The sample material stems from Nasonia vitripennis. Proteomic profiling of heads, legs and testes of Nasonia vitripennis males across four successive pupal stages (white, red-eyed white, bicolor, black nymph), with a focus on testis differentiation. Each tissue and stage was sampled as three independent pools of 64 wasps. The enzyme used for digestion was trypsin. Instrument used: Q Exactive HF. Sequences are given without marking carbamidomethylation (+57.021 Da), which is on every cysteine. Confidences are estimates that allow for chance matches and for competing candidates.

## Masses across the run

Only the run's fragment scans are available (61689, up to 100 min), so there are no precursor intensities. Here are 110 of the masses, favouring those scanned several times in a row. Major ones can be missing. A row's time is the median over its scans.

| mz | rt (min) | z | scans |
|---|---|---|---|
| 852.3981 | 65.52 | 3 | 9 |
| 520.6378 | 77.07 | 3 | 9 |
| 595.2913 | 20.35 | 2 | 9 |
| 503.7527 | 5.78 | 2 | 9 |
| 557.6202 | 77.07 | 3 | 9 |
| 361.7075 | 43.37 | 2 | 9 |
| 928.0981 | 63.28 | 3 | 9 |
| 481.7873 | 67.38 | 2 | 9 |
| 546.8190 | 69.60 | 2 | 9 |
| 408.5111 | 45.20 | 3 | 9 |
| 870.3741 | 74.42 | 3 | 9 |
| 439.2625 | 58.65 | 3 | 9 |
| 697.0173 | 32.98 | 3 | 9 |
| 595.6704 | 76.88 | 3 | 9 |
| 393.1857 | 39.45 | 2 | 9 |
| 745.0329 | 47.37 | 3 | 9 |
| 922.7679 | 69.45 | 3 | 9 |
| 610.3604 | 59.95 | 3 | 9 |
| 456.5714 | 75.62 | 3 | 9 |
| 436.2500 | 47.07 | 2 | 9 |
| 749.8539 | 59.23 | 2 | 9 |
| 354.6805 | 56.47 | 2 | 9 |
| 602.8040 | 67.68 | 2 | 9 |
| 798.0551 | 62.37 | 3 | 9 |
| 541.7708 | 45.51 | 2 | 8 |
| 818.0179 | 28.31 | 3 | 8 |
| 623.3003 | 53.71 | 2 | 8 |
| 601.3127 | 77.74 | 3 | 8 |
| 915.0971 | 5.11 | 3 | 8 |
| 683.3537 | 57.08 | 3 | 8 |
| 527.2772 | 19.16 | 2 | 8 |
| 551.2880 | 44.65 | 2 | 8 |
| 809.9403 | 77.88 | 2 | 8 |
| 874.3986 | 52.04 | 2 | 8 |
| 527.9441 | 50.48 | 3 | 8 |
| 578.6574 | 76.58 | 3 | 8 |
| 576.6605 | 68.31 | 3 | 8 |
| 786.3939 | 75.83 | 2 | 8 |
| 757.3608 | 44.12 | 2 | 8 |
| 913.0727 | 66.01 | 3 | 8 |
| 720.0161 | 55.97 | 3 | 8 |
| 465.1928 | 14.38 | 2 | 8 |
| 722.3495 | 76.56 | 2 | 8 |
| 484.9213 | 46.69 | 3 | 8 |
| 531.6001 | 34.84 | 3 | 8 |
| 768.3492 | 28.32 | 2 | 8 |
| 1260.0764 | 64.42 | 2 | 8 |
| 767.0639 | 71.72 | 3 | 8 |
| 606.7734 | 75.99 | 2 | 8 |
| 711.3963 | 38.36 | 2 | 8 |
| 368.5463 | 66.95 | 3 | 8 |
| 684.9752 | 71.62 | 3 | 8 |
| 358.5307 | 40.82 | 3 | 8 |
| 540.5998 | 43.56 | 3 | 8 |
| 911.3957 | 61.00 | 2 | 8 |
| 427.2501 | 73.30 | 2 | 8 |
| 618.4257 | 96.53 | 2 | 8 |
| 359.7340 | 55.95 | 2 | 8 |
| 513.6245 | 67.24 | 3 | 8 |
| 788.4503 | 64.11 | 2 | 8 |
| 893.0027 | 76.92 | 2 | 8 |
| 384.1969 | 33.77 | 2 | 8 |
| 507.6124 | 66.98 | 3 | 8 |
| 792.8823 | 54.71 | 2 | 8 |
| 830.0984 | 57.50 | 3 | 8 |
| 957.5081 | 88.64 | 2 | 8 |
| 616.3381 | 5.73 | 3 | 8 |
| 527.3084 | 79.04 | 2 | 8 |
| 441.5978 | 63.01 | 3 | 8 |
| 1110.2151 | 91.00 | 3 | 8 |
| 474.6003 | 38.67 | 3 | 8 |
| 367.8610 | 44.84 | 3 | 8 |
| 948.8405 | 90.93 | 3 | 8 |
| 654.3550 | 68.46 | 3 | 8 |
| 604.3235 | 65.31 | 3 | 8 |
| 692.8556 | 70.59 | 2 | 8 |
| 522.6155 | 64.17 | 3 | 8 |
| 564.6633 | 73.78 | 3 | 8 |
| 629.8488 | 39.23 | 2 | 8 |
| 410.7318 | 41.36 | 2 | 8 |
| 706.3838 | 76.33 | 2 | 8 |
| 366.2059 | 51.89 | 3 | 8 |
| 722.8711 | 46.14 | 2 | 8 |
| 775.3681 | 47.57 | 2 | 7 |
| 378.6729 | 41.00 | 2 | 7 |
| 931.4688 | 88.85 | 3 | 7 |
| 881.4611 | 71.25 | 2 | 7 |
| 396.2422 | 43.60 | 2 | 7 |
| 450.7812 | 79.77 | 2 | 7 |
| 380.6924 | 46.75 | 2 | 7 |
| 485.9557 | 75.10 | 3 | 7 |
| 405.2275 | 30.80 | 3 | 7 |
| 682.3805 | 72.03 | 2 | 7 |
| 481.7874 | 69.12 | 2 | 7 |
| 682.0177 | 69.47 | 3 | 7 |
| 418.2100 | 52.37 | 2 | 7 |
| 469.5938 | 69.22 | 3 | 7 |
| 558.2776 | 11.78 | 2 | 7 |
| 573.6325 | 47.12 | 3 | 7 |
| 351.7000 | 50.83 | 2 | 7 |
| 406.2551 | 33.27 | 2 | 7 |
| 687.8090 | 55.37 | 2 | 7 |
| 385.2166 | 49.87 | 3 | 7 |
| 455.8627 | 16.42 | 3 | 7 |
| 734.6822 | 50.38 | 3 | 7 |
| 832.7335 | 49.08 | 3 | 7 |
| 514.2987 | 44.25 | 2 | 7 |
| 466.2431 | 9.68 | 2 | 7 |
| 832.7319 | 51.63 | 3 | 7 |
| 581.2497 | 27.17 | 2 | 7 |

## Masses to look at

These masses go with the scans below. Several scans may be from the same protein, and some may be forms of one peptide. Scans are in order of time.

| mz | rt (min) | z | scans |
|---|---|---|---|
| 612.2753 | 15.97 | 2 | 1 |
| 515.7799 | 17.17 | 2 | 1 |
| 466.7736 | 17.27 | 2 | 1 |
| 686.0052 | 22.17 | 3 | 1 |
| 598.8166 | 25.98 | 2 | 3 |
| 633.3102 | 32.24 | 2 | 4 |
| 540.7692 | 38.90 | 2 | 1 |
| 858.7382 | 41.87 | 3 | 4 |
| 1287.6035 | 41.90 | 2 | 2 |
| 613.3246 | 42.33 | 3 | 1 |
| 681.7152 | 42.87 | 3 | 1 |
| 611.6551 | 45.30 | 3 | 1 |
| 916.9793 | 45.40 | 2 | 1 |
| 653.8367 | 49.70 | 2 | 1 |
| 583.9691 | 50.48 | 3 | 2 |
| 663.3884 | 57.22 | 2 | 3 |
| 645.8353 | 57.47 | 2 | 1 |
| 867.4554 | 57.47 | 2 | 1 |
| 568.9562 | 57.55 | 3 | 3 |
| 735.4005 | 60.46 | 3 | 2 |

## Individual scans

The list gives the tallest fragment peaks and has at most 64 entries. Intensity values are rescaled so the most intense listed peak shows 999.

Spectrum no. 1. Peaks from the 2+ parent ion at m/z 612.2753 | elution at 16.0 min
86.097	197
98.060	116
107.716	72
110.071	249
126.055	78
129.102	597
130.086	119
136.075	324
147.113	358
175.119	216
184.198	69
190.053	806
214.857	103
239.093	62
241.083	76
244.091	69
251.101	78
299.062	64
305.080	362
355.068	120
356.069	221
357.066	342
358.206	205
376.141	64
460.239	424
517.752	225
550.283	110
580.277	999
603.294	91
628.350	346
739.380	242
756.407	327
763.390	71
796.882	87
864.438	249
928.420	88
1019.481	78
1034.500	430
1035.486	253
Assignments:
147.113	y(1)
358.206	y(4)
628.350	y(6)
756.407	y(7)
460.239	y(8)++
1034.500	y(9)
517.752	y(9)++
190.053	b(1)
305.080	b(2)
129.102	y(1)-H2O
130.086	y(1)-NH3
739.380	y(7)-NH3
241.083	b(2)-CH4SO
580.277	prec-CH4SO++
136.075	Y immonium
Sequences that fit:
1. (+42.01)-M(+15.99)DYQNRPGGK 99%
Protein: Splicing factor 3A subunit 2 (A0A7M7IMR8)

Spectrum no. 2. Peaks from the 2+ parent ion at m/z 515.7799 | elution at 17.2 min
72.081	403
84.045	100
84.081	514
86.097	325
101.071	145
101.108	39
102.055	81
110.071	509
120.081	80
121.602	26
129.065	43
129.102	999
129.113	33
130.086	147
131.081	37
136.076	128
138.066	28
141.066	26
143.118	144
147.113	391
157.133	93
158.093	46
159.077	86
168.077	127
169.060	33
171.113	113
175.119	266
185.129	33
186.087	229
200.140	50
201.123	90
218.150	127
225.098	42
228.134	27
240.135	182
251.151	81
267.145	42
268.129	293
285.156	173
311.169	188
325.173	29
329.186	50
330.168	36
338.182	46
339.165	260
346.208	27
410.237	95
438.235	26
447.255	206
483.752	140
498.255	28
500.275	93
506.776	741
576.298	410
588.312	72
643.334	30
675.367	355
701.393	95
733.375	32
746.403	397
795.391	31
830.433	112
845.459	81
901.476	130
Assignments:
147.113	y(1)
218.150	y(2)
346.208	y(3)
447.255	y(4)
576.298	y(5)
675.367	y(6)
746.403	y(7)
186.087	b(2)
285.156	b(3)
129.102	y(1)-H2O
130.086	y(1)-NH3
200.140	y(2)-H2O
201.123	y(2)-NH3
168.077	b(2)-H2O
169.060	b(2)-NH3
267.145	b(3)-H2O
268.129	b(3)-NH3
339.165	b(4)-NH3
438.235	b(5)-NH3
795.391	b(8)-H2O
101.071	a(1)
158.093	a(2)
506.776	prec-H2O++
143.118	int(VA-CO)
171.113	int(VA)
228.134	int(GVA)
330.168	int(VET)
72.081	V immonium
84.045	E-H2O immonium
84.081	K-NH3 immonium
101.108	K immonium
102.055	E immonium
Sequences that fit:
1. QGVAVETQAK 99%
Protein: HTH cro/C1-type domain-containing protein (100116799, A0A7M7G6V0)

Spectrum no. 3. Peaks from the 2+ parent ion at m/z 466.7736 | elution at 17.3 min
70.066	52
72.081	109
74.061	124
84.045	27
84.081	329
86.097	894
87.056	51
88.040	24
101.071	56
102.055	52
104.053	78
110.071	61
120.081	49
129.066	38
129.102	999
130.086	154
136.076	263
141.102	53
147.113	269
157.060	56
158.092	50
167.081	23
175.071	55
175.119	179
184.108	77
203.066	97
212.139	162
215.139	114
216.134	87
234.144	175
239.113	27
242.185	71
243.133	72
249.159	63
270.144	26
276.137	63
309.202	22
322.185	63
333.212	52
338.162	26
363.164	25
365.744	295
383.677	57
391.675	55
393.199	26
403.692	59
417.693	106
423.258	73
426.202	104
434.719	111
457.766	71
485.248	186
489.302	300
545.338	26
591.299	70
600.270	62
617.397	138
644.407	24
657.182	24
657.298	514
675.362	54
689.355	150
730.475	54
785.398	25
Assignments:
147.113	y(1)
234.144	y(2)
333.212	y(3)
489.302	y(5)
617.397	y(6)
309.202	y(6)++
730.475	y(7)
365.744	y(7)++
423.258	y(8)++
203.066	b(2)
129.102	y(1)-H2O
130.086	y(1)-NH3
216.134	y(2)-H2O
175.071	a(2)
457.766	prec-H2O++
72.081	V immonium
84.081	K-NH3 immonium
86.097	L/I immonium
88.040	D immonium
Sequences that fit:
1. SDLKGVVSK 99%
Protein: Small ribosomal subunit protein eS1 (100115751, A0A7M7LJ09)

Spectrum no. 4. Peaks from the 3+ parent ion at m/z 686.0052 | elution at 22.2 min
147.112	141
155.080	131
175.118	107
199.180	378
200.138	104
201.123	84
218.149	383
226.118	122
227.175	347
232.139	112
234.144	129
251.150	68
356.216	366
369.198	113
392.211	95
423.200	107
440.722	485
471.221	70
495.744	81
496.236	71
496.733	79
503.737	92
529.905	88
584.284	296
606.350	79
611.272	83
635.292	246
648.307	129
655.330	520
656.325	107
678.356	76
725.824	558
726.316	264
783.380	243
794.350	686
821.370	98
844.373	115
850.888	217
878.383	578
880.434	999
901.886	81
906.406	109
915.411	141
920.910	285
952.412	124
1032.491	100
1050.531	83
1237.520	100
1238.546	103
Assignments:
147.112	y(1)
234.144	y(2)
392.211	y(4)
635.292	y(7)
821.370	y(9)
878.383	y(10)
503.737	y(11)++
725.824	y(17)++
794.350	y(18)++
850.888	y(19)++
915.411	y(20)++
648.307	y(21)+++
227.175	b(2)
356.216	b(3)
606.350	b(5)
1050.531	b(11)
906.406	y(20)-H2O++
1032.491	b(11)-H2O
199.180	a(2)
200.138	int(AK)
251.150	int(LH)
423.200	int(LHGD)
Sequences that fit:
1. LLELHGDGGSAKGGEGGETGSK 99%
Protein: Small ribosomal subunit protein eS1 (100115751, A0A7M7LJ09)
Probably mixed in: GPTSQDSFDDQPQASQHGR (3+, m/z 686.63): b(2) 155.080, y(1) 175.118, y(2) 232.139, y(3) 369.198, b(5) 471.221, y(5) 584.284, y(7) 783.380, y(8) 880.434, y(11) 1238.546

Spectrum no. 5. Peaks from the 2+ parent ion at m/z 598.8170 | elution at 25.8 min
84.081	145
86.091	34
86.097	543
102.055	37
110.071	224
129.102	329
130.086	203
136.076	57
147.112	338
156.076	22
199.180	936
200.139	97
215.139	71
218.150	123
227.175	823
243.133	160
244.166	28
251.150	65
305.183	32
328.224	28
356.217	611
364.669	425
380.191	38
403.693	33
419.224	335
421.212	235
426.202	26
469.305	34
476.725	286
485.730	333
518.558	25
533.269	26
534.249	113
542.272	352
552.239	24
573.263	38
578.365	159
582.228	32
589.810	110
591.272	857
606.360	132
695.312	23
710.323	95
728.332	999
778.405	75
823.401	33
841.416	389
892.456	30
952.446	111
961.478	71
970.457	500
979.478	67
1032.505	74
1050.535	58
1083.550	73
Against scan 4, this peptide measures about 859.37 Da lighter. Shared peaks include scan 4's b(2), b(3), b(5), b(11) and y(1). Moved by the same mass, divided by the ion's charge: scan 4's y(18)++ to 364.669 (y(8)++ here), y(19)++ to 421.212 (y(9)++ here), y(20)++ to 485.730 (y(10)++ here).
Assignments:
147.112	y(1)
218.150	y(2)
305.183	y(3)
419.224	y(5)
534.249	y(6)
591.272	y(7)
728.332	y(8)
364.669	y(8)++
841.416	y(9)
421.212	y(9)++
970.457	y(10)
485.730	y(10)++
1083.550	y(11)
542.272	y(11)++
227.175	b(2)
356.217	b(3)
469.305	b(4)
606.360	b(5)
778.405	b(7)
892.456	b(9)
979.478	b(10)
1050.535	b(11)
129.102	y(1)-H2O
130.086	y(1)-NH3
200.139	y(2)-H2O
573.263	y(7)-H2O
710.323	y(8)-H2O
823.401	y(9)-H2O
952.446	y(10)-H2O
476.725	y(10)-H2O++
533.269	y(11)-H2O++
961.478	b(10)-H2O
1032.505	b(11)-H2O
199.180	a(2)
328.224	a(3)
578.365	a(5)
589.810	prec-H2O++
215.139	int(LE-CO)
243.133	int(LE)
251.150	int(LH)
380.191	int(ELH)
84.081	K-NH3 immonium
86.097	L/I immonium
102.055	E immonium
110.071	H immonium
Sequences that fit:
1. LLELHGDGGSAK 99%
Protein: Small ribosomal subunit protein eS1 (100115751, A0A7M7LJ09)

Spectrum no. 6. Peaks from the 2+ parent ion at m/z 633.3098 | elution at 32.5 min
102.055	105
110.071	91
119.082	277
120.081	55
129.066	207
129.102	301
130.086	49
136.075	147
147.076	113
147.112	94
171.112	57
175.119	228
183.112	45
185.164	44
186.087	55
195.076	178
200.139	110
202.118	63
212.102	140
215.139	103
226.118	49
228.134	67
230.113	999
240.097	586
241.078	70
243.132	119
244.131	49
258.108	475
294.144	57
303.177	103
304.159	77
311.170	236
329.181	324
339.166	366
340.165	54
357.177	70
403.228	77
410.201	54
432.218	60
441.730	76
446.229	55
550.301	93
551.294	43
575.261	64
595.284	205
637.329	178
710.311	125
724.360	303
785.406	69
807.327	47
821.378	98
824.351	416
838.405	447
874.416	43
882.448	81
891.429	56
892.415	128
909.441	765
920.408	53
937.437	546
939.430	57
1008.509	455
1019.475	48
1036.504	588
Assignments:
175.119	y(1)
303.177	y(3)
432.218	y(4)
595.284	y(5)
710.311	y(6)
824.351	y(7)
937.437	y(8)
1036.504	y(9)
230.113	b(2)
329.181	b(3)
807.327	y(7)-NH3
920.408	y(8)-NH3
1019.475	y(9)-NH3
212.102	b(2)-H2O
311.170	b(3)-H2O
202.118	a(2)
102.055	E immonium
136.075	Y immonium
Sequences that fit:
1. TQVINDYEAGR 99%
Protein: HTH cro/C1-type domain-containing protein (100116799, A0A7M7G6V0)
Probably mixed in: EQVANSSFVER (2+, m/z 633.31): b(2) 258.108, y(2) 304.159, b(3) 357.177, y(3) 403.228, y(4) 550.301, y(5) 637.329, y(6) 724.360, y(7) 838.405, y(8) 909.441, y(9) 1008.509

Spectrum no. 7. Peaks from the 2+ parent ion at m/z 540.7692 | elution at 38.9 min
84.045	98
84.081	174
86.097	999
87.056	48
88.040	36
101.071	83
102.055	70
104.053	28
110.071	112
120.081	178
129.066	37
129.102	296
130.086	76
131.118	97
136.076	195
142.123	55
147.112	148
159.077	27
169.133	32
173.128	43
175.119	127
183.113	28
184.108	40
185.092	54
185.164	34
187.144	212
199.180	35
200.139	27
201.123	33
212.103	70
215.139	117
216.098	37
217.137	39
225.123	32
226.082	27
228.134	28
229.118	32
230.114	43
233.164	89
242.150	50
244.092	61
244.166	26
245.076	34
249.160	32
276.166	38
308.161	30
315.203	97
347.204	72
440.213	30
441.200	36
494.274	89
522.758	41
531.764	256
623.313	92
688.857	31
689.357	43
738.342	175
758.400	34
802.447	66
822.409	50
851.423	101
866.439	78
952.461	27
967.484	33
Assignments:
175.119	y(1)
276.166	y(2)
347.204	y(3)
494.274	y(4)
623.313	y(5)
738.342	y(6)
851.423	y(7)
230.114	b(2)
212.103	b(2)-H2O
440.213	b(4)-H2O
441.200	b(4)-NH3
101.071	a(1)
315.203	a(3)
531.764	prec-H2O++
187.144	int(TI-CO)
201.123	int(ID-CO)
215.139	int(TI)
229.118	int(ID)
245.076	int(DE)
84.045	E-H2O immonium
86.097	L/I immonium
88.040	D immonium
102.055	E immonium
120.081	F immonium
Sequences that fit:
1. QTIDEFATR 99%
Protein: Nuclear respiratory factor 1 NLS/DNA-binding dimerisation domain-containing protein (100123022, A0A7M7QVH0)

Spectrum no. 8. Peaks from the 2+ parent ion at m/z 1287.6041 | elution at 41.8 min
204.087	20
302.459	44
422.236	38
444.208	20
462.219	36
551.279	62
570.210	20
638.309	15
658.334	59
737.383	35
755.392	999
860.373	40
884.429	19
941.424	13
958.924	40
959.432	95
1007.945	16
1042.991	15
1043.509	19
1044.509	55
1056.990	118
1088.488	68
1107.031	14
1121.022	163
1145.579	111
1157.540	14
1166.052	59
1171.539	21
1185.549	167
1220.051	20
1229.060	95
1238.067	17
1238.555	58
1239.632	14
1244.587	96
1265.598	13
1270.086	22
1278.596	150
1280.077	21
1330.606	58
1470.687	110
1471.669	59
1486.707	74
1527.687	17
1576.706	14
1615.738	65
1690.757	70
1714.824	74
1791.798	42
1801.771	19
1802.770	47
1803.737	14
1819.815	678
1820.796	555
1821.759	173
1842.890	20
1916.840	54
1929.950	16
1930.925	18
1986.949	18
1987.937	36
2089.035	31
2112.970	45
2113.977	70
Assignments:
462.219	y(4)
658.334	y(6)
755.392	y(7)
884.429	y(8)
1330.606	y(12)
1486.707	y(13)
1615.738	y(14)
1714.824	y(15)
1842.890	y(16)
1929.950	y(17)
1986.949	y(18)
1044.509	y(19)++
1166.052	y(22)++
860.373	b(10)
959.432	b(11)
1088.488	b(12)
1244.587	b(13)
1470.687	b(15)
1527.687	b(16)
1690.757	b(17)
1819.815	b(18)
1916.840	b(19)
958.924	b(19)++
2112.970	b(21)
1056.990	b(21)++
1121.022	b(22)++
1185.549	b(23)++
1229.060	b(24)++
444.208	y(4)-H2O
737.383	y(7)-H2O
1157.540	y(22)-NH3++
570.210	b(7)-H2O
941.424	b(11)-H2O
1801.771	b(18)-H2O
1802.770	b(18)-NH3
1220.051	b(24)-H2O++
1791.798	a(18)
1278.596	prec-H2O++
422.236	int(PPVQ)
551.279	int(PPVQE)
638.309	int(PPVQES)
1987.937	y(18) 13C
2113.977	b(21) 13C
Sequences that fit:
1. GGEGGETGSKVERPEGYEPPVQESV 99%
Protein: Small ribosomal subunit protein eS1 (100115751, A0A7M7LJ09)

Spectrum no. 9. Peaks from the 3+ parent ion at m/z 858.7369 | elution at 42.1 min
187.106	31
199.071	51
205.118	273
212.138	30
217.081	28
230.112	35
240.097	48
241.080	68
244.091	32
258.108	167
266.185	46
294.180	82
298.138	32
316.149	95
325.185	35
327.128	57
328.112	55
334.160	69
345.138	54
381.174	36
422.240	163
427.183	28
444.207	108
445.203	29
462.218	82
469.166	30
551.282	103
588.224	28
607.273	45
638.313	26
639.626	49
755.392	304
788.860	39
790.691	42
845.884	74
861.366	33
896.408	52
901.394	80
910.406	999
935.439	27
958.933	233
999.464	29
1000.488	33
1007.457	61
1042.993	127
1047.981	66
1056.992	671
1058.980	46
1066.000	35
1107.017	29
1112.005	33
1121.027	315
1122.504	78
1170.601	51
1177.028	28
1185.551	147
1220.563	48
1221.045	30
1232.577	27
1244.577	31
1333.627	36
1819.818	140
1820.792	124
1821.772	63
Same neutral mass as scan 8, in a different charge state and at about the same time. Recurring here: scan 8's b(13), b(18), b(19)++, b(21)++, b(22)++, b(23)++, y(4) and y(7).
Assignments:
205.118	y(2)
334.160	y(3)
462.218	y(4)
755.392	y(7)
244.091	b(3)
588.224	b(7)
1244.577	b(13)
845.884	b(17)++
1819.818	b(18)
910.406	b(18)++
958.933	b(19)++
1007.457	b(20)++
1056.992	b(21)++
1121.027	b(22)++
1185.551	b(23)++
187.106	y(2)-H2O
316.149	y(3)-H2O
444.207	y(4)-H2O
469.166	b(6)-H2O
901.394	b(18)-H2O++
1047.981	b(21)-H2O++
1177.028	b(23)-NH3++
199.071	int(ES-H2O)
217.081	int(ES)
230.112	int(QE-CO)
240.097	int(QE-H2O)
258.108	int(QE)
294.180	int(PPV)
325.185	int(PVQ)
327.128	int(QES-H2O)
345.138	int(QES)
422.240	int(PPVQ)
551.282	int(PPVQE)
638.313	int(PPVQES)
Sequences that fit:
1. GGEGGETGSKVERPEGYEPPVQESV 90%
Protein: Small ribosomal subunit protein eS1 (100115751, A0A7M7LJ09)

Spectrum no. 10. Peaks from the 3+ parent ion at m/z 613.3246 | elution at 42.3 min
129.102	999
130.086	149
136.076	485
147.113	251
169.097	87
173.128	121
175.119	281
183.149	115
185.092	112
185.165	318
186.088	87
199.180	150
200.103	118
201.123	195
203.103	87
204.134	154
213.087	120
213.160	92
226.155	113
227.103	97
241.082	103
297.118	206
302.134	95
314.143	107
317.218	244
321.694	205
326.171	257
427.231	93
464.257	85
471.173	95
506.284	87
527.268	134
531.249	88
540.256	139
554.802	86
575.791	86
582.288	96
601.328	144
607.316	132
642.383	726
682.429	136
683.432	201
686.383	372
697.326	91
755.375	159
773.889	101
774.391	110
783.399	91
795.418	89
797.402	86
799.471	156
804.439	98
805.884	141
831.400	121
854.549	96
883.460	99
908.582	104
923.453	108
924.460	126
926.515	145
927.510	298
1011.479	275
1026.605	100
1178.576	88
Assignments:
147.113	y(1)
204.134	y(2)
317.218	y(3)
642.383	y(6)
321.694	y(6)++
554.802	y(10)++
804.439	y(14)++
129.102	y(1)-H2O
130.086	y(1)-NH3
213.087	b(2)-H2O
471.173	b(4)-H2O
540.256	b(9)-H2O++
1178.576	b(10)-H2O
203.103	a(2)
607.316	prec-H2O+++
326.171	int(PLD)
Sequences that fit:
1. ETEELKHETVPLDLGK 90%
Protein: HTH cro/C1-type domain-containing protein (100116799, A0A7M7G6V0)

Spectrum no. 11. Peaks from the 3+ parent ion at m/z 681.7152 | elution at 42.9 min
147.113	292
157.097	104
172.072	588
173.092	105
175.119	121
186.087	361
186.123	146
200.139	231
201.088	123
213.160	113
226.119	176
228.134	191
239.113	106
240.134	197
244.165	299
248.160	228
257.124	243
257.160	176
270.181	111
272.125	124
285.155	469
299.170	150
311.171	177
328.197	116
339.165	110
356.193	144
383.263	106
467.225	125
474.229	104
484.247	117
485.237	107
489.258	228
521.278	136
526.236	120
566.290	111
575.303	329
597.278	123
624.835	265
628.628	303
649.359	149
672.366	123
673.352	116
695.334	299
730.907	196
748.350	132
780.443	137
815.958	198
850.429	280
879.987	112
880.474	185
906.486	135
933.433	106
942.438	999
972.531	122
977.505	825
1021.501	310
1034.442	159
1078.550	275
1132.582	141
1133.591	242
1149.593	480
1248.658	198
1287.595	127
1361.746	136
Assignments:
147.113	y(1)
695.334	y(6)
977.505	y(9)
489.258	y(9)++
1078.550	y(10)
1149.593	y(11)
575.303	y(11)++
1248.658	y(12)
624.835	y(12)++
1361.746	y(13)
730.907	y(14)++
815.958	y(16)++
879.987	y(17)++
972.531	y(19)++
157.097	b(2)
285.155	b(3)
484.247	b(5)
780.443	b(16)++
339.165	y(6)-H2O++
1132.582	y(11)-NH3
672.366	y(13)-H2O++
467.225	b(5)-NH3
566.290	b(6)-NH3
257.160	a(3)
173.092	int(AT)
186.087	int(GQ)
186.123	int(GK)
213.160	int(VL)
257.124	int(QQ)
270.181	int(AVV)
299.170	int(QAV)
383.263	int(AVVL)
Sequences that fit:
1. VGQQAVVLVATPGKPNSSYK 99%
Protein: Nuclear respiratory factor 1 NLS/DNA-binding dimerisation domain-containing protein (100123022, A0A7M7QVH0)

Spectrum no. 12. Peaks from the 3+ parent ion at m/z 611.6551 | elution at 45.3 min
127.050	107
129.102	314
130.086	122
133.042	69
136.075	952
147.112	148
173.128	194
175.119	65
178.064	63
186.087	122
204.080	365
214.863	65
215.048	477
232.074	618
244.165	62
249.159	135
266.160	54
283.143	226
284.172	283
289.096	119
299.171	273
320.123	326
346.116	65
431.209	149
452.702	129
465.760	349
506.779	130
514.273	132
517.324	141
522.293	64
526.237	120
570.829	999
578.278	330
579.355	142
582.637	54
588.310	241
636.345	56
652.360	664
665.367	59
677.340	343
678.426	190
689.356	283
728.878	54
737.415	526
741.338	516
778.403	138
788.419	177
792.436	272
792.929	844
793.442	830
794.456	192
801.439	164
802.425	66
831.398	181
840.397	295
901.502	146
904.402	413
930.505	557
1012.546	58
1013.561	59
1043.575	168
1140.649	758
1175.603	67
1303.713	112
Assignments:
147.112	y(1)
579.355	y(4)
678.426	y(5)
793.442	y(6)
930.505	y(7)
465.760	y(7)++
522.293	y(8)++
1140.649	y(9)
570.829	y(9)++
1303.713	y(10)
652.360	y(10)++
737.415	y(12)++
801.439	y(13)++
232.074	b(2)
129.102	y(1)-H2O
130.086	y(1)-NH3
792.436	y(13)-H2O++
792.929	y(13)-NH3++
204.080	a(2)
186.087	int(QG)
289.096	int(CQ)
299.171	int(QGI)
346.116	int(CQG)
133.042	C(cam) immonium
136.075	Y immonium
Sequences that fit:
1. ACQGIYPLHDVYIRK 99%
Protein: Small ribosomal subunit protein eS1 (100115751, A0A7M7LJ09)
Probably mixed in: GDFYYFM(+15.99)HK (2+, m/z 612.26): y(2) 284.172, b(3) 320.123, y(3) 431.209, y(5) 741.338, y(6) 904.402

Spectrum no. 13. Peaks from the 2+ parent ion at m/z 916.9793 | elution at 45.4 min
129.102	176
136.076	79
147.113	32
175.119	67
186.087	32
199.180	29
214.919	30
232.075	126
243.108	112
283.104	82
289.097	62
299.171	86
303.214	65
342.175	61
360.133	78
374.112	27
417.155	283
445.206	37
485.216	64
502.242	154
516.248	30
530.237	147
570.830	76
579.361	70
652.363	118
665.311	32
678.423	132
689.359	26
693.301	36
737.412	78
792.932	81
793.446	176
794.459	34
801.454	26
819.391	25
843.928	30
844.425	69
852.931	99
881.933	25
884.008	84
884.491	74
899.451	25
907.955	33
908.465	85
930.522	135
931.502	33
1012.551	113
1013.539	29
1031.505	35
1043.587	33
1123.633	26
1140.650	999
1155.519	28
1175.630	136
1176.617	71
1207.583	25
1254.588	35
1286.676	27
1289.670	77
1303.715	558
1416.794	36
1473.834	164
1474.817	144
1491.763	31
The same neutral mass as scan 12, at another charge and at about the same time. Recurring here: that scan's y(6), y(7), y(9), y(9)++, y(10), y(10)++, y(12)++ and y(13)++.
Assignments:
147.113	y(1)
303.214	y(2)
579.361	y(4)
678.423	y(5)
793.446	y(6)
930.522	y(7)
1043.587	y(8)
1140.650	y(9)
570.830	y(9)++
1303.715	y(10)
652.363	y(10)++
1416.794	y(11)
1473.834	y(12)
737.412	y(12)++
801.454	y(13)++
232.075	b(2)
360.133	b(3)
417.155	b(4)
530.237	b(5)
693.301	b(6)
1155.519	b(10)
1254.588	b(11)
843.928	b(14)++
129.102	y(1)-H2O
1123.633	y(9)-NH3
1286.676	y(10)-NH3
792.932	y(13)-NH3++
502.242	a(5)
665.311	a(6)
908.465	prec-NH3++
186.087	int(QG)
289.097	int(CQ)
299.171	int(QGI)
136.076	Y immonium
Sequences that fit:
1. ACQGIYPLHDVYIRK 99%
Protein: Small ribosomal subunit protein eS1 (100115751, A0A7M7LJ09)

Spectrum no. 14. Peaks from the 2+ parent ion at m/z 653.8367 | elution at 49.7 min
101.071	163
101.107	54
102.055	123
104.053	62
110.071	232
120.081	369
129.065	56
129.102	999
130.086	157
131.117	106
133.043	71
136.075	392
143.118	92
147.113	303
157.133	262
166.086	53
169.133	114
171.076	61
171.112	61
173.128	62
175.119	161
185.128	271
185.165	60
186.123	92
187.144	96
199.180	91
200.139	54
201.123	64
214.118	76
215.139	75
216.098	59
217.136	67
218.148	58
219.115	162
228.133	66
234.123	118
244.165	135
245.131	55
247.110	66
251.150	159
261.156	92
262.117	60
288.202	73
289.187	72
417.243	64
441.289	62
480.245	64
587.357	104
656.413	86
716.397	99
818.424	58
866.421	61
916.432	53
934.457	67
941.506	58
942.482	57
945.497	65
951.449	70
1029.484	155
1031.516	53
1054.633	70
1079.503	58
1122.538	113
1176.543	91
Assignments:
147.113	y(1)
261.156	y(2)
818.424	y(7)
247.110	b(2)
129.102	y(1)-H2O
130.086	y(1)-NH3
219.115	a(2)
101.107	K immonium
102.055	E immonium
104.053	M immonium
Sequences that fit:
1. M(+15.99)VELITDEVNK 90%
Protein: Small ribosomal subunit protein eS1 (100115751, A0A7M7LJ09)

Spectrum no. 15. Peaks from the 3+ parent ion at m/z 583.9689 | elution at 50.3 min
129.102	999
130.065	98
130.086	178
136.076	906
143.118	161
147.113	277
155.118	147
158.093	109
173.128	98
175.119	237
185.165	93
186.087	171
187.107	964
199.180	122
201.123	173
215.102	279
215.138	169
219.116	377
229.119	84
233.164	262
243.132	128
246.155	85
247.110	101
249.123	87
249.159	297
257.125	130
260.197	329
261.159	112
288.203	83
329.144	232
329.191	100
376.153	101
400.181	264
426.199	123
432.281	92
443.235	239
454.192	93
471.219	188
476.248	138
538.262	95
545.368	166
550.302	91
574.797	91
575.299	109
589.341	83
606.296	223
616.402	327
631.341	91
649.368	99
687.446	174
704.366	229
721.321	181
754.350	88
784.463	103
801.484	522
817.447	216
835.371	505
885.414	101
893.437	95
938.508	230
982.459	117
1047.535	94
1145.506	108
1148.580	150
Assignments:
147.113	y(1)
260.197	y(2)
1047.535	y(9)
1148.580	y(10)
574.797	y(10)++
631.341	y(11)++
247.110	b(2)
376.153	b(3)
129.102	y(1)-H2O
130.086	y(1)-NH3
471.219	b(4)-H2O
219.116	a(2)
575.299	y(10)++ 13C
Sequences that fit:
1. M(+15.99)VELITDEVNKSDLK 99%
Protein: Small ribosomal subunit protein eS1 (100115751, A0A7M7LJ09)
Probably mixed in: IFAKDELVNDYNGPR (3+, m/z 584.30): y(1) 175.119, b(2) 261.159, y(3) 329.191, y(4) 443.235, y(5) 606.296, b(6) 704.366, b(7) 817.447, y(7) 835.371

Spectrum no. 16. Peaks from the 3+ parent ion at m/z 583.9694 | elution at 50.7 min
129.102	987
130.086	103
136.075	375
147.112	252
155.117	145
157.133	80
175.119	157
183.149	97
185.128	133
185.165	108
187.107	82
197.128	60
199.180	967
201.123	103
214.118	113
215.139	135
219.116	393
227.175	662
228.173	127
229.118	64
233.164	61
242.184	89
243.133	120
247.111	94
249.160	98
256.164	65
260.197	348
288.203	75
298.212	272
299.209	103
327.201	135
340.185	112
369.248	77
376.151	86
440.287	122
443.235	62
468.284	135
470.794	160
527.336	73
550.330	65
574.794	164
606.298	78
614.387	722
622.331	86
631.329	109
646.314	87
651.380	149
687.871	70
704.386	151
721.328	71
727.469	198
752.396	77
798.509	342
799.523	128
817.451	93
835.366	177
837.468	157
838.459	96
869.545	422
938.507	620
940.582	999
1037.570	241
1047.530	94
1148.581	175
The same precursor as scan 15 and at about the same time. The peaks in common include that scan's b(2), b(3), y(1), y(2), y(9), y(10), y(10)++ and y(11)++.
Assignments:
147.112	y(1)
260.197	y(2)
704.386	y(6)
1047.530	y(9)
1148.581	y(10)
574.794	y(10)++
631.329	y(11)++
687.871	y(12)++
752.396	y(13)++
247.111	b(2)
376.151	b(3)
129.102	y(1)-H2O
130.086	y(1)-NH3
242.184	y(2)-H2O
622.331	y(11)-H2O++
219.116	a(2)
Sequences that fit:
1. M(+15.99)VELITDEVNKSDLK 99%
Protein: Small ribosomal subunit protein eS1 (100115751, A0A7M7LJ09)
Probably mixed in: LLAAAIPELKK (2+, m/z 583.88): b(2) 227.175, b(3) 298.212, b(4) 369.248, b(5) 440.287, y(5) 614.387, y(6) 727.469, y(7) 798.509, y(8) 869.545, y(9) 940.582

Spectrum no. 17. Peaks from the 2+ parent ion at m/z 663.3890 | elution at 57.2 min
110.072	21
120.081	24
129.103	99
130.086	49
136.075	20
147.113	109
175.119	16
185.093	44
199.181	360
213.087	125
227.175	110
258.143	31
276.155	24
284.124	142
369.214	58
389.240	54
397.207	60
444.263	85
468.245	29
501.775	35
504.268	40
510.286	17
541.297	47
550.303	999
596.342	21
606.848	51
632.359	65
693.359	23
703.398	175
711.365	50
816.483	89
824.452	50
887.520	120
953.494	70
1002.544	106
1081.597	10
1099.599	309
Assignments:
147.113	y(1)
276.155	y(2)
389.240	y(3)
504.268	y(4)
632.359	y(5)
703.398	y(6)
816.483	y(7)
887.520	y(8)
444.263	y(8)++
1002.544	y(9)
501.775	y(9)++
1099.599	y(10)
550.303	y(10)++
606.848	y(11)++
227.175	b(2)
129.103	y(1)-H2O
130.086	y(1)-NH3
258.143	y(2)-H2O
1081.597	y(10)-H2O
541.297	y(10)-H2O++
199.181	a(2)
185.093	int(PD-CO)
213.087	int(PD)
284.124	int(PDA)
397.207	int(LPDA)
468.245	int(PDAIA)
596.342	int(PDAIAK)
Sequences that fit:
1. LLPDAIAKDIEK 99%
Protein: Small ribosomal subunit protein eS1 (100115751, A0A7M7LJ09)

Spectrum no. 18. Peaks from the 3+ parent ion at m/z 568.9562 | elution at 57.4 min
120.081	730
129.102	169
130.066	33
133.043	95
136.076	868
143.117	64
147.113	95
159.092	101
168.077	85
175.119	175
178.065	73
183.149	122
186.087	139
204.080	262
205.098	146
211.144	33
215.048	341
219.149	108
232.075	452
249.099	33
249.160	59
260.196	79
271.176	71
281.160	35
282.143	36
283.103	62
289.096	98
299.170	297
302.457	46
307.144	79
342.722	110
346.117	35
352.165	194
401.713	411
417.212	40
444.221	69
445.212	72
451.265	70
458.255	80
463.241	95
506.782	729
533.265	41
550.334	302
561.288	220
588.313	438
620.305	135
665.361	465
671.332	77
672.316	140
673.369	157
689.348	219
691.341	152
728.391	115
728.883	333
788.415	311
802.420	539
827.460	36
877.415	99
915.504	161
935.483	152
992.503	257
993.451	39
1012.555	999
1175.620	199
Compared with scan 12, the neutral mass is about 128.10 Da lighter. The peaks in common include that scan's b(2). Shifted by that mass, divided by the ion's charge: scan 12's y(4) to 451.265 (y(3) here), y(5) to 550.334 (y(4) here), y(6) to 665.361 (y(5) here), y(7) to 802.420 (y(6) here), y(7)++ to 401.713 (y(6)++ here).
Assignments:
175.119	y(1)
451.265	y(3)
550.334	y(4)
665.361	y(5)
802.420	y(6)
401.713	y(6)++
915.504	y(7)
458.255	y(7)++
1012.555	y(8)
506.782	y(8)++
1175.620	y(9)
588.313	y(9)++
673.369	y(11)++
232.075	b(2)
271.176	y(2)-NH3
728.391	y(12)-H2O++
728.883	y(12)-NH3++
204.080	a(2)
183.149	int(PL-CO)
186.087	int(QG)
211.144	int(PL)
289.096	int(CQ)
299.170	int(QGI)
346.117	int(CQG)
133.043	C(cam) immonium
136.076	Y immonium
Sequences that fit:
1. ACQGIYPLHDVYIR 99%
Protein: Small ribosomal subunit protein eS1 (100115751, A0A7M7LJ09)

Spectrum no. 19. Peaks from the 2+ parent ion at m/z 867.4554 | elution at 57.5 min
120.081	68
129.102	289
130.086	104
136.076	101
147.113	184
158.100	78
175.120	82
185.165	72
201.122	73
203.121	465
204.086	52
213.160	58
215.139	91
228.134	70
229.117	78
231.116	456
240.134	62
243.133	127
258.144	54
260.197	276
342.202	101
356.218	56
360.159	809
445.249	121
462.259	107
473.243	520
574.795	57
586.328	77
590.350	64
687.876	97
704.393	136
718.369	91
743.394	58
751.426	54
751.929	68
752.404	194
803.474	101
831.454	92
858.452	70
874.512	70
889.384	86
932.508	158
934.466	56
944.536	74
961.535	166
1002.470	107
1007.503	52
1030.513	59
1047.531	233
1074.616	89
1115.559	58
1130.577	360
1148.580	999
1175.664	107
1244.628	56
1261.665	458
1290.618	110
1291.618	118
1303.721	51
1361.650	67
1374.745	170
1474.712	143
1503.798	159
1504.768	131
Relative to scan 15, this peptide measures about 15.99 Da lighter. Recurring here: scan 15's y(1), y(2), y(9), y(10) and y(10)++. Moved by the same mass: scan 15's b(2) to 231.116, b(3) to 360.159.
Assignments:
147.113	y(1)
260.197	y(2)
462.259	y(4)
590.350	y(5)
704.393	y(6)
932.508	y(8)
1047.531	y(9)
1148.580	y(10)
574.795	y(10)++
1261.665	y(11)
1374.745	y(12)
687.876	y(12)++
1503.798	y(13)
752.404	y(13)++
231.116	b(2)
360.159	b(3)
473.243	b(4)
586.328	b(5)
1030.513	b(9)
1474.712	b(13)
129.102	y(1)-H2O
130.086	y(1)-NH3
1130.577	y(10)-H2O
1244.628	y(11)-NH3
743.394	y(13)-H2O++
203.121	a(2)
445.249	a(4)
858.452	prec-H2O++
201.122	int(VE-CO)
215.139	int(IT)
229.117	int(VE)
243.133	int(EL)
342.202	int(VEL)
356.218	int(ELI)
Sequences that fit:
1. MVELITDEVNKSDLK 99%
Protein: Small ribosomal subunit protein eS1 (100115751, A0A7M7LJ09)

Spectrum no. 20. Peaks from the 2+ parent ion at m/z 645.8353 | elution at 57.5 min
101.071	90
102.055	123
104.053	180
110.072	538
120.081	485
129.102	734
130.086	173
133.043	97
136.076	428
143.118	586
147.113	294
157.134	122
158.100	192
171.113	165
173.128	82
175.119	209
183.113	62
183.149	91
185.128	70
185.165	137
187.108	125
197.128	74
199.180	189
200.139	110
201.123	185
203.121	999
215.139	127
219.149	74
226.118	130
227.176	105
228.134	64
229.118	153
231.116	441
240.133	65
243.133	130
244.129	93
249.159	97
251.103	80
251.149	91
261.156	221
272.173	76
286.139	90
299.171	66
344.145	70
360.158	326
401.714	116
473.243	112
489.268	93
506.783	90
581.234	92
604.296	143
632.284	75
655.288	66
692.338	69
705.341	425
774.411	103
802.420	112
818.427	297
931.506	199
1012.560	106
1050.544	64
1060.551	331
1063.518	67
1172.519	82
Relative to scan 14, this peptide measures about 16.00 Da lighter. The peaks in common include that scan's y(1), y(2) and y(7).
Assignments:
147.113	y(1)
261.156	y(2)
489.268	y(4)
604.296	y(5)
705.341	y(6)
818.427	y(7)
931.506	y(8)
1060.551	y(9)
231.116	b(2)
360.158	b(3)
473.243	b(4)
129.102	y(1)-H2O
130.086	y(1)-NH3
244.129	y(2)-NH3
203.121	a(2)
344.145	int(DEV)
102.055	E immonium
104.053	M immonium
Sequences that fit:
1. MVELITDEVNK 99%
Protein: Small ribosomal subunit protein eS1 (100115751, A0A7M7LJ09)

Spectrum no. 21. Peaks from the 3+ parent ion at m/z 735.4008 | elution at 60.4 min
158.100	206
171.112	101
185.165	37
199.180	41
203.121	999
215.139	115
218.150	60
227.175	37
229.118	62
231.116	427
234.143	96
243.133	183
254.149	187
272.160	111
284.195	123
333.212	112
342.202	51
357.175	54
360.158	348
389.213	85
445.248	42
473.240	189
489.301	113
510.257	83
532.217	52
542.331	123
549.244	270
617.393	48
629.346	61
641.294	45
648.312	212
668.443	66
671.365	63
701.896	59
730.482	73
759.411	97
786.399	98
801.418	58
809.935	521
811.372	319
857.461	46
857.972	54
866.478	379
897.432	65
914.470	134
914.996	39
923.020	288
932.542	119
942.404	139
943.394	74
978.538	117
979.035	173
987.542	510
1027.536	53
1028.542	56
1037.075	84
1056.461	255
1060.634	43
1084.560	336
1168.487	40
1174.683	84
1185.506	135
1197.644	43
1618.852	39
Against scan 19, this peptide measures about 470.28 Da heavier. The peaks in common include that scan's b(2), b(3) and b(4). Shifted by that mass: scan 19's y(1) to 617.393 (y(6) here), y(2) to 730.482 (y(7) here), y(4) to 932.542 (y(9) here), y(5) to 1060.634 (y(10) here), y(6) to 1174.683 (y(11) here).
Assignments:
234.143	y(2)
333.212	y(3)
489.301	y(5)
617.393	y(6)
730.482	y(7)
932.542	y(9)
1060.634	y(10)
1174.683	y(11)
701.896	y(13)++
759.411	y(14)++
1618.852	y(15)
809.935	y(15)++
866.478	y(16)++
923.020	y(17)++
987.542	y(18)++
1037.075	y(19)++
231.116	b(2)
360.158	b(3)
473.240	b(4)
801.418	y(15)-NH3++
857.461	y(16)-H2O++
857.972	y(16)-NH3++
978.538	y(18)-H2O++
979.035	y(18)-NH3++
203.121	a(2)
445.248	a(4)
199.180	int(LI-CO)
215.139	int(IT)
227.175	int(LI)
229.118	int(VE)
243.133	int(EL)
342.202	int(VEL)
Sequences that fit:
1. MVELITDEVNKSDLKGVVSK 99%
Protein: Small ribosomal subunit protein eS1 (100115751, A0A7M7LJ09)
Probably mixed in: GLLENMYVCNQK (2+, m/z 734.85): b(2) 171.112, b(3) 284.195, y(3) 389.213, y(4) 549.244, y(5) 648.312, y(6) 811.372, y(8) 1056.461, y(9) 1185.506

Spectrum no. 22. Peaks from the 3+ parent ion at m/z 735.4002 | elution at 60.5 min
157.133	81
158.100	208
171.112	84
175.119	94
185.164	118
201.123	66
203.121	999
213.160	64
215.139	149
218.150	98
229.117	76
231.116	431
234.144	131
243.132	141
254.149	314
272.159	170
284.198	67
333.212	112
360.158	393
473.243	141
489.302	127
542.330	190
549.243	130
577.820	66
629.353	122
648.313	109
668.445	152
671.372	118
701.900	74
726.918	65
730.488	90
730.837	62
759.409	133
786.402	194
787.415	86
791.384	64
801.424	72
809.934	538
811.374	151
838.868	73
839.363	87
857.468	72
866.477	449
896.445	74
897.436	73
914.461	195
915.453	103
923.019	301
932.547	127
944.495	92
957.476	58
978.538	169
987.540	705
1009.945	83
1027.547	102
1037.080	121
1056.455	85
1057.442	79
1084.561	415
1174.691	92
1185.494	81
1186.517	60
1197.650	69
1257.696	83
The same precursor as scan 21 and at about the same time. Shared peaks include that scan's y(9), y(13)++, y(14)++, y(15)++, y(16)++, y(17)++, y(18)++ and y(19)++.
Assignments:
234.144	y(2)
333.212	y(3)
489.302	y(5)
730.488	y(7)
932.547	y(9)
701.900	y(13)++
759.409	y(14)++
809.934	y(15)++
866.477	y(16)++
923.019	y(17)++
987.540	y(18)++
1037.080	y(19)++
231.116	b(2)
360.158	b(3)
473.243	b(4)
801.424	y(15)-NH3++
857.468	y(16)-H2O++
978.538	y(18)-H2O++
203.121	a(2)
201.123	int(VE-CO)
215.139	int(IT)
229.117	int(VE)
243.132	int(EL)
Sequences that fit:
1. MVELITDEVNKSDLKGVVSK 99%
Protein: Small ribosomal subunit protein eS1 (100115751, A0A7M7LJ09)
Probably mixed in: GLLENMYVCNQK (2+, m/z 734.85): b(2) 171.112, b(3) 284.198, y(4) 549.243, y(5) 648.313, y(6) 811.374, y(8) 1056.455, y(9) 1185.494

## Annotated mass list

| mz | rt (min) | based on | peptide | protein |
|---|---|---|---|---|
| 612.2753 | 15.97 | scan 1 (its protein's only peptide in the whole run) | (+42.01)-M(+15.99)DYQNRPGGK | Splicing factor 3A subunit 2 (A0A7M7IMR8) (rests on one peptide) |
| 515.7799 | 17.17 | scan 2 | QGVAVETQAK | HTH cro/C1-type domain-containing protein (A0A7M7G6V0) |
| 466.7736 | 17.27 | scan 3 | SDLKGVVSK | Small ribosomal subunit protein eS1 (A0A7M7LJ09) |
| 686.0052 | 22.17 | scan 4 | LLELHGDGGSAKGGEGGETGSK | Small ribosomal subunit protein eS1 (A0A7M7LJ09) |
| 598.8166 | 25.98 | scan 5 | LLELHGDGGSAK | Small ribosomal subunit protein eS1 (A0A7M7LJ09) |
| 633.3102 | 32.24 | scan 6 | TQVINDYEAGR | HTH cro/C1-type domain-containing protein (A0A7M7G6V0) |
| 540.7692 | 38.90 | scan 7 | QTIDEFATR | Nuclear respiratory factor 1 NLS/DNA-binding dimerisation domain-containing protein (A0A7M7QVH0) |
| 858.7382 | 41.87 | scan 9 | GGEGGETGSKVERPEGYEPPVQESV | Small ribosomal subunit protein eS1 (A0A7M7LJ09) |
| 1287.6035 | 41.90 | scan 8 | GGEGGETGSKVERPEGYEPPVQESV | Small ribosomal subunit protein eS1 (A0A7M7LJ09) |
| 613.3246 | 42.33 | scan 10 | ETEELKHETVPLDLGK | HTH cro/C1-type domain-containing protein (A0A7M7G6V0) |
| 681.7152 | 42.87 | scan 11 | VGQQAVVLVATPGKPNSSYK | Nuclear respiratory factor 1 NLS/DNA-binding dimerisation domain-containing protein (A0A7M7QVH0) |
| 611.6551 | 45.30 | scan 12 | ACQGIYPLHDVYIRK | Small ribosomal subunit protein eS1 (A0A7M7LJ09) |
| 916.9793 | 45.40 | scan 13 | ACQGIYPLHDVYIRK | Small ribosomal subunit protein eS1 (A0A7M7LJ09) |
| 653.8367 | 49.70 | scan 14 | M(+15.99)VELITDEVNK | Small ribosomal subunit protein eS1 (A0A7M7LJ09) |
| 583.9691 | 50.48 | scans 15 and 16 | M(+15.99)VELITDEVNKSDLK | Small ribosomal subunit protein eS1 (A0A7M7LJ09) |
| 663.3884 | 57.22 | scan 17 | LLPDAIAKDIEK | Small ribosomal subunit protein eS1 (A0A7M7LJ09) |
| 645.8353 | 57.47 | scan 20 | MVELITDEVNK | Small ribosomal subunit protein eS1 (A0A7M7LJ09) |
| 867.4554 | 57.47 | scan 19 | MVELITDEVNKSDLK | Small ribosomal subunit protein eS1 (A0A7M7LJ09) |
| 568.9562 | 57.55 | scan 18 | ACQGIYPLHDVYIR | Small ribosomal subunit protein eS1 (A0A7M7LJ09) |
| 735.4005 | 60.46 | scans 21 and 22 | MVELITDEVNKSDLKGVVSK | Small ribosomal subunit protein eS1 (A0A7M7LJ09) |

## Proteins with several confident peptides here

- Scans 2, 6 and 10: 3 peptides of HTH cro/C1-type domain-containing protein (100116799, A0A7M7G6V0). These scans cover residues 33-42, 63-78 and 102-112 of its 147 residues.
- Scans 3, 4, 5, 8, 9, 12, 13, 14, 15, 16, 17, 18, 19, 20, 21 and 22: 10 peptides of Small ribosomal subunit protein eS1 (100115751, A0A7M7LJ09). These scans cover residues 171-217 and 231-267 of its 267 residues.
- Scans 7 and 11: 2 peptides of Nuclear respiratory factor 1 NLS/DNA-binding dimerisation domain-containing protein (100123022, A0A7M7QVH0). These scans cover residues 102-130 of its 559 residues.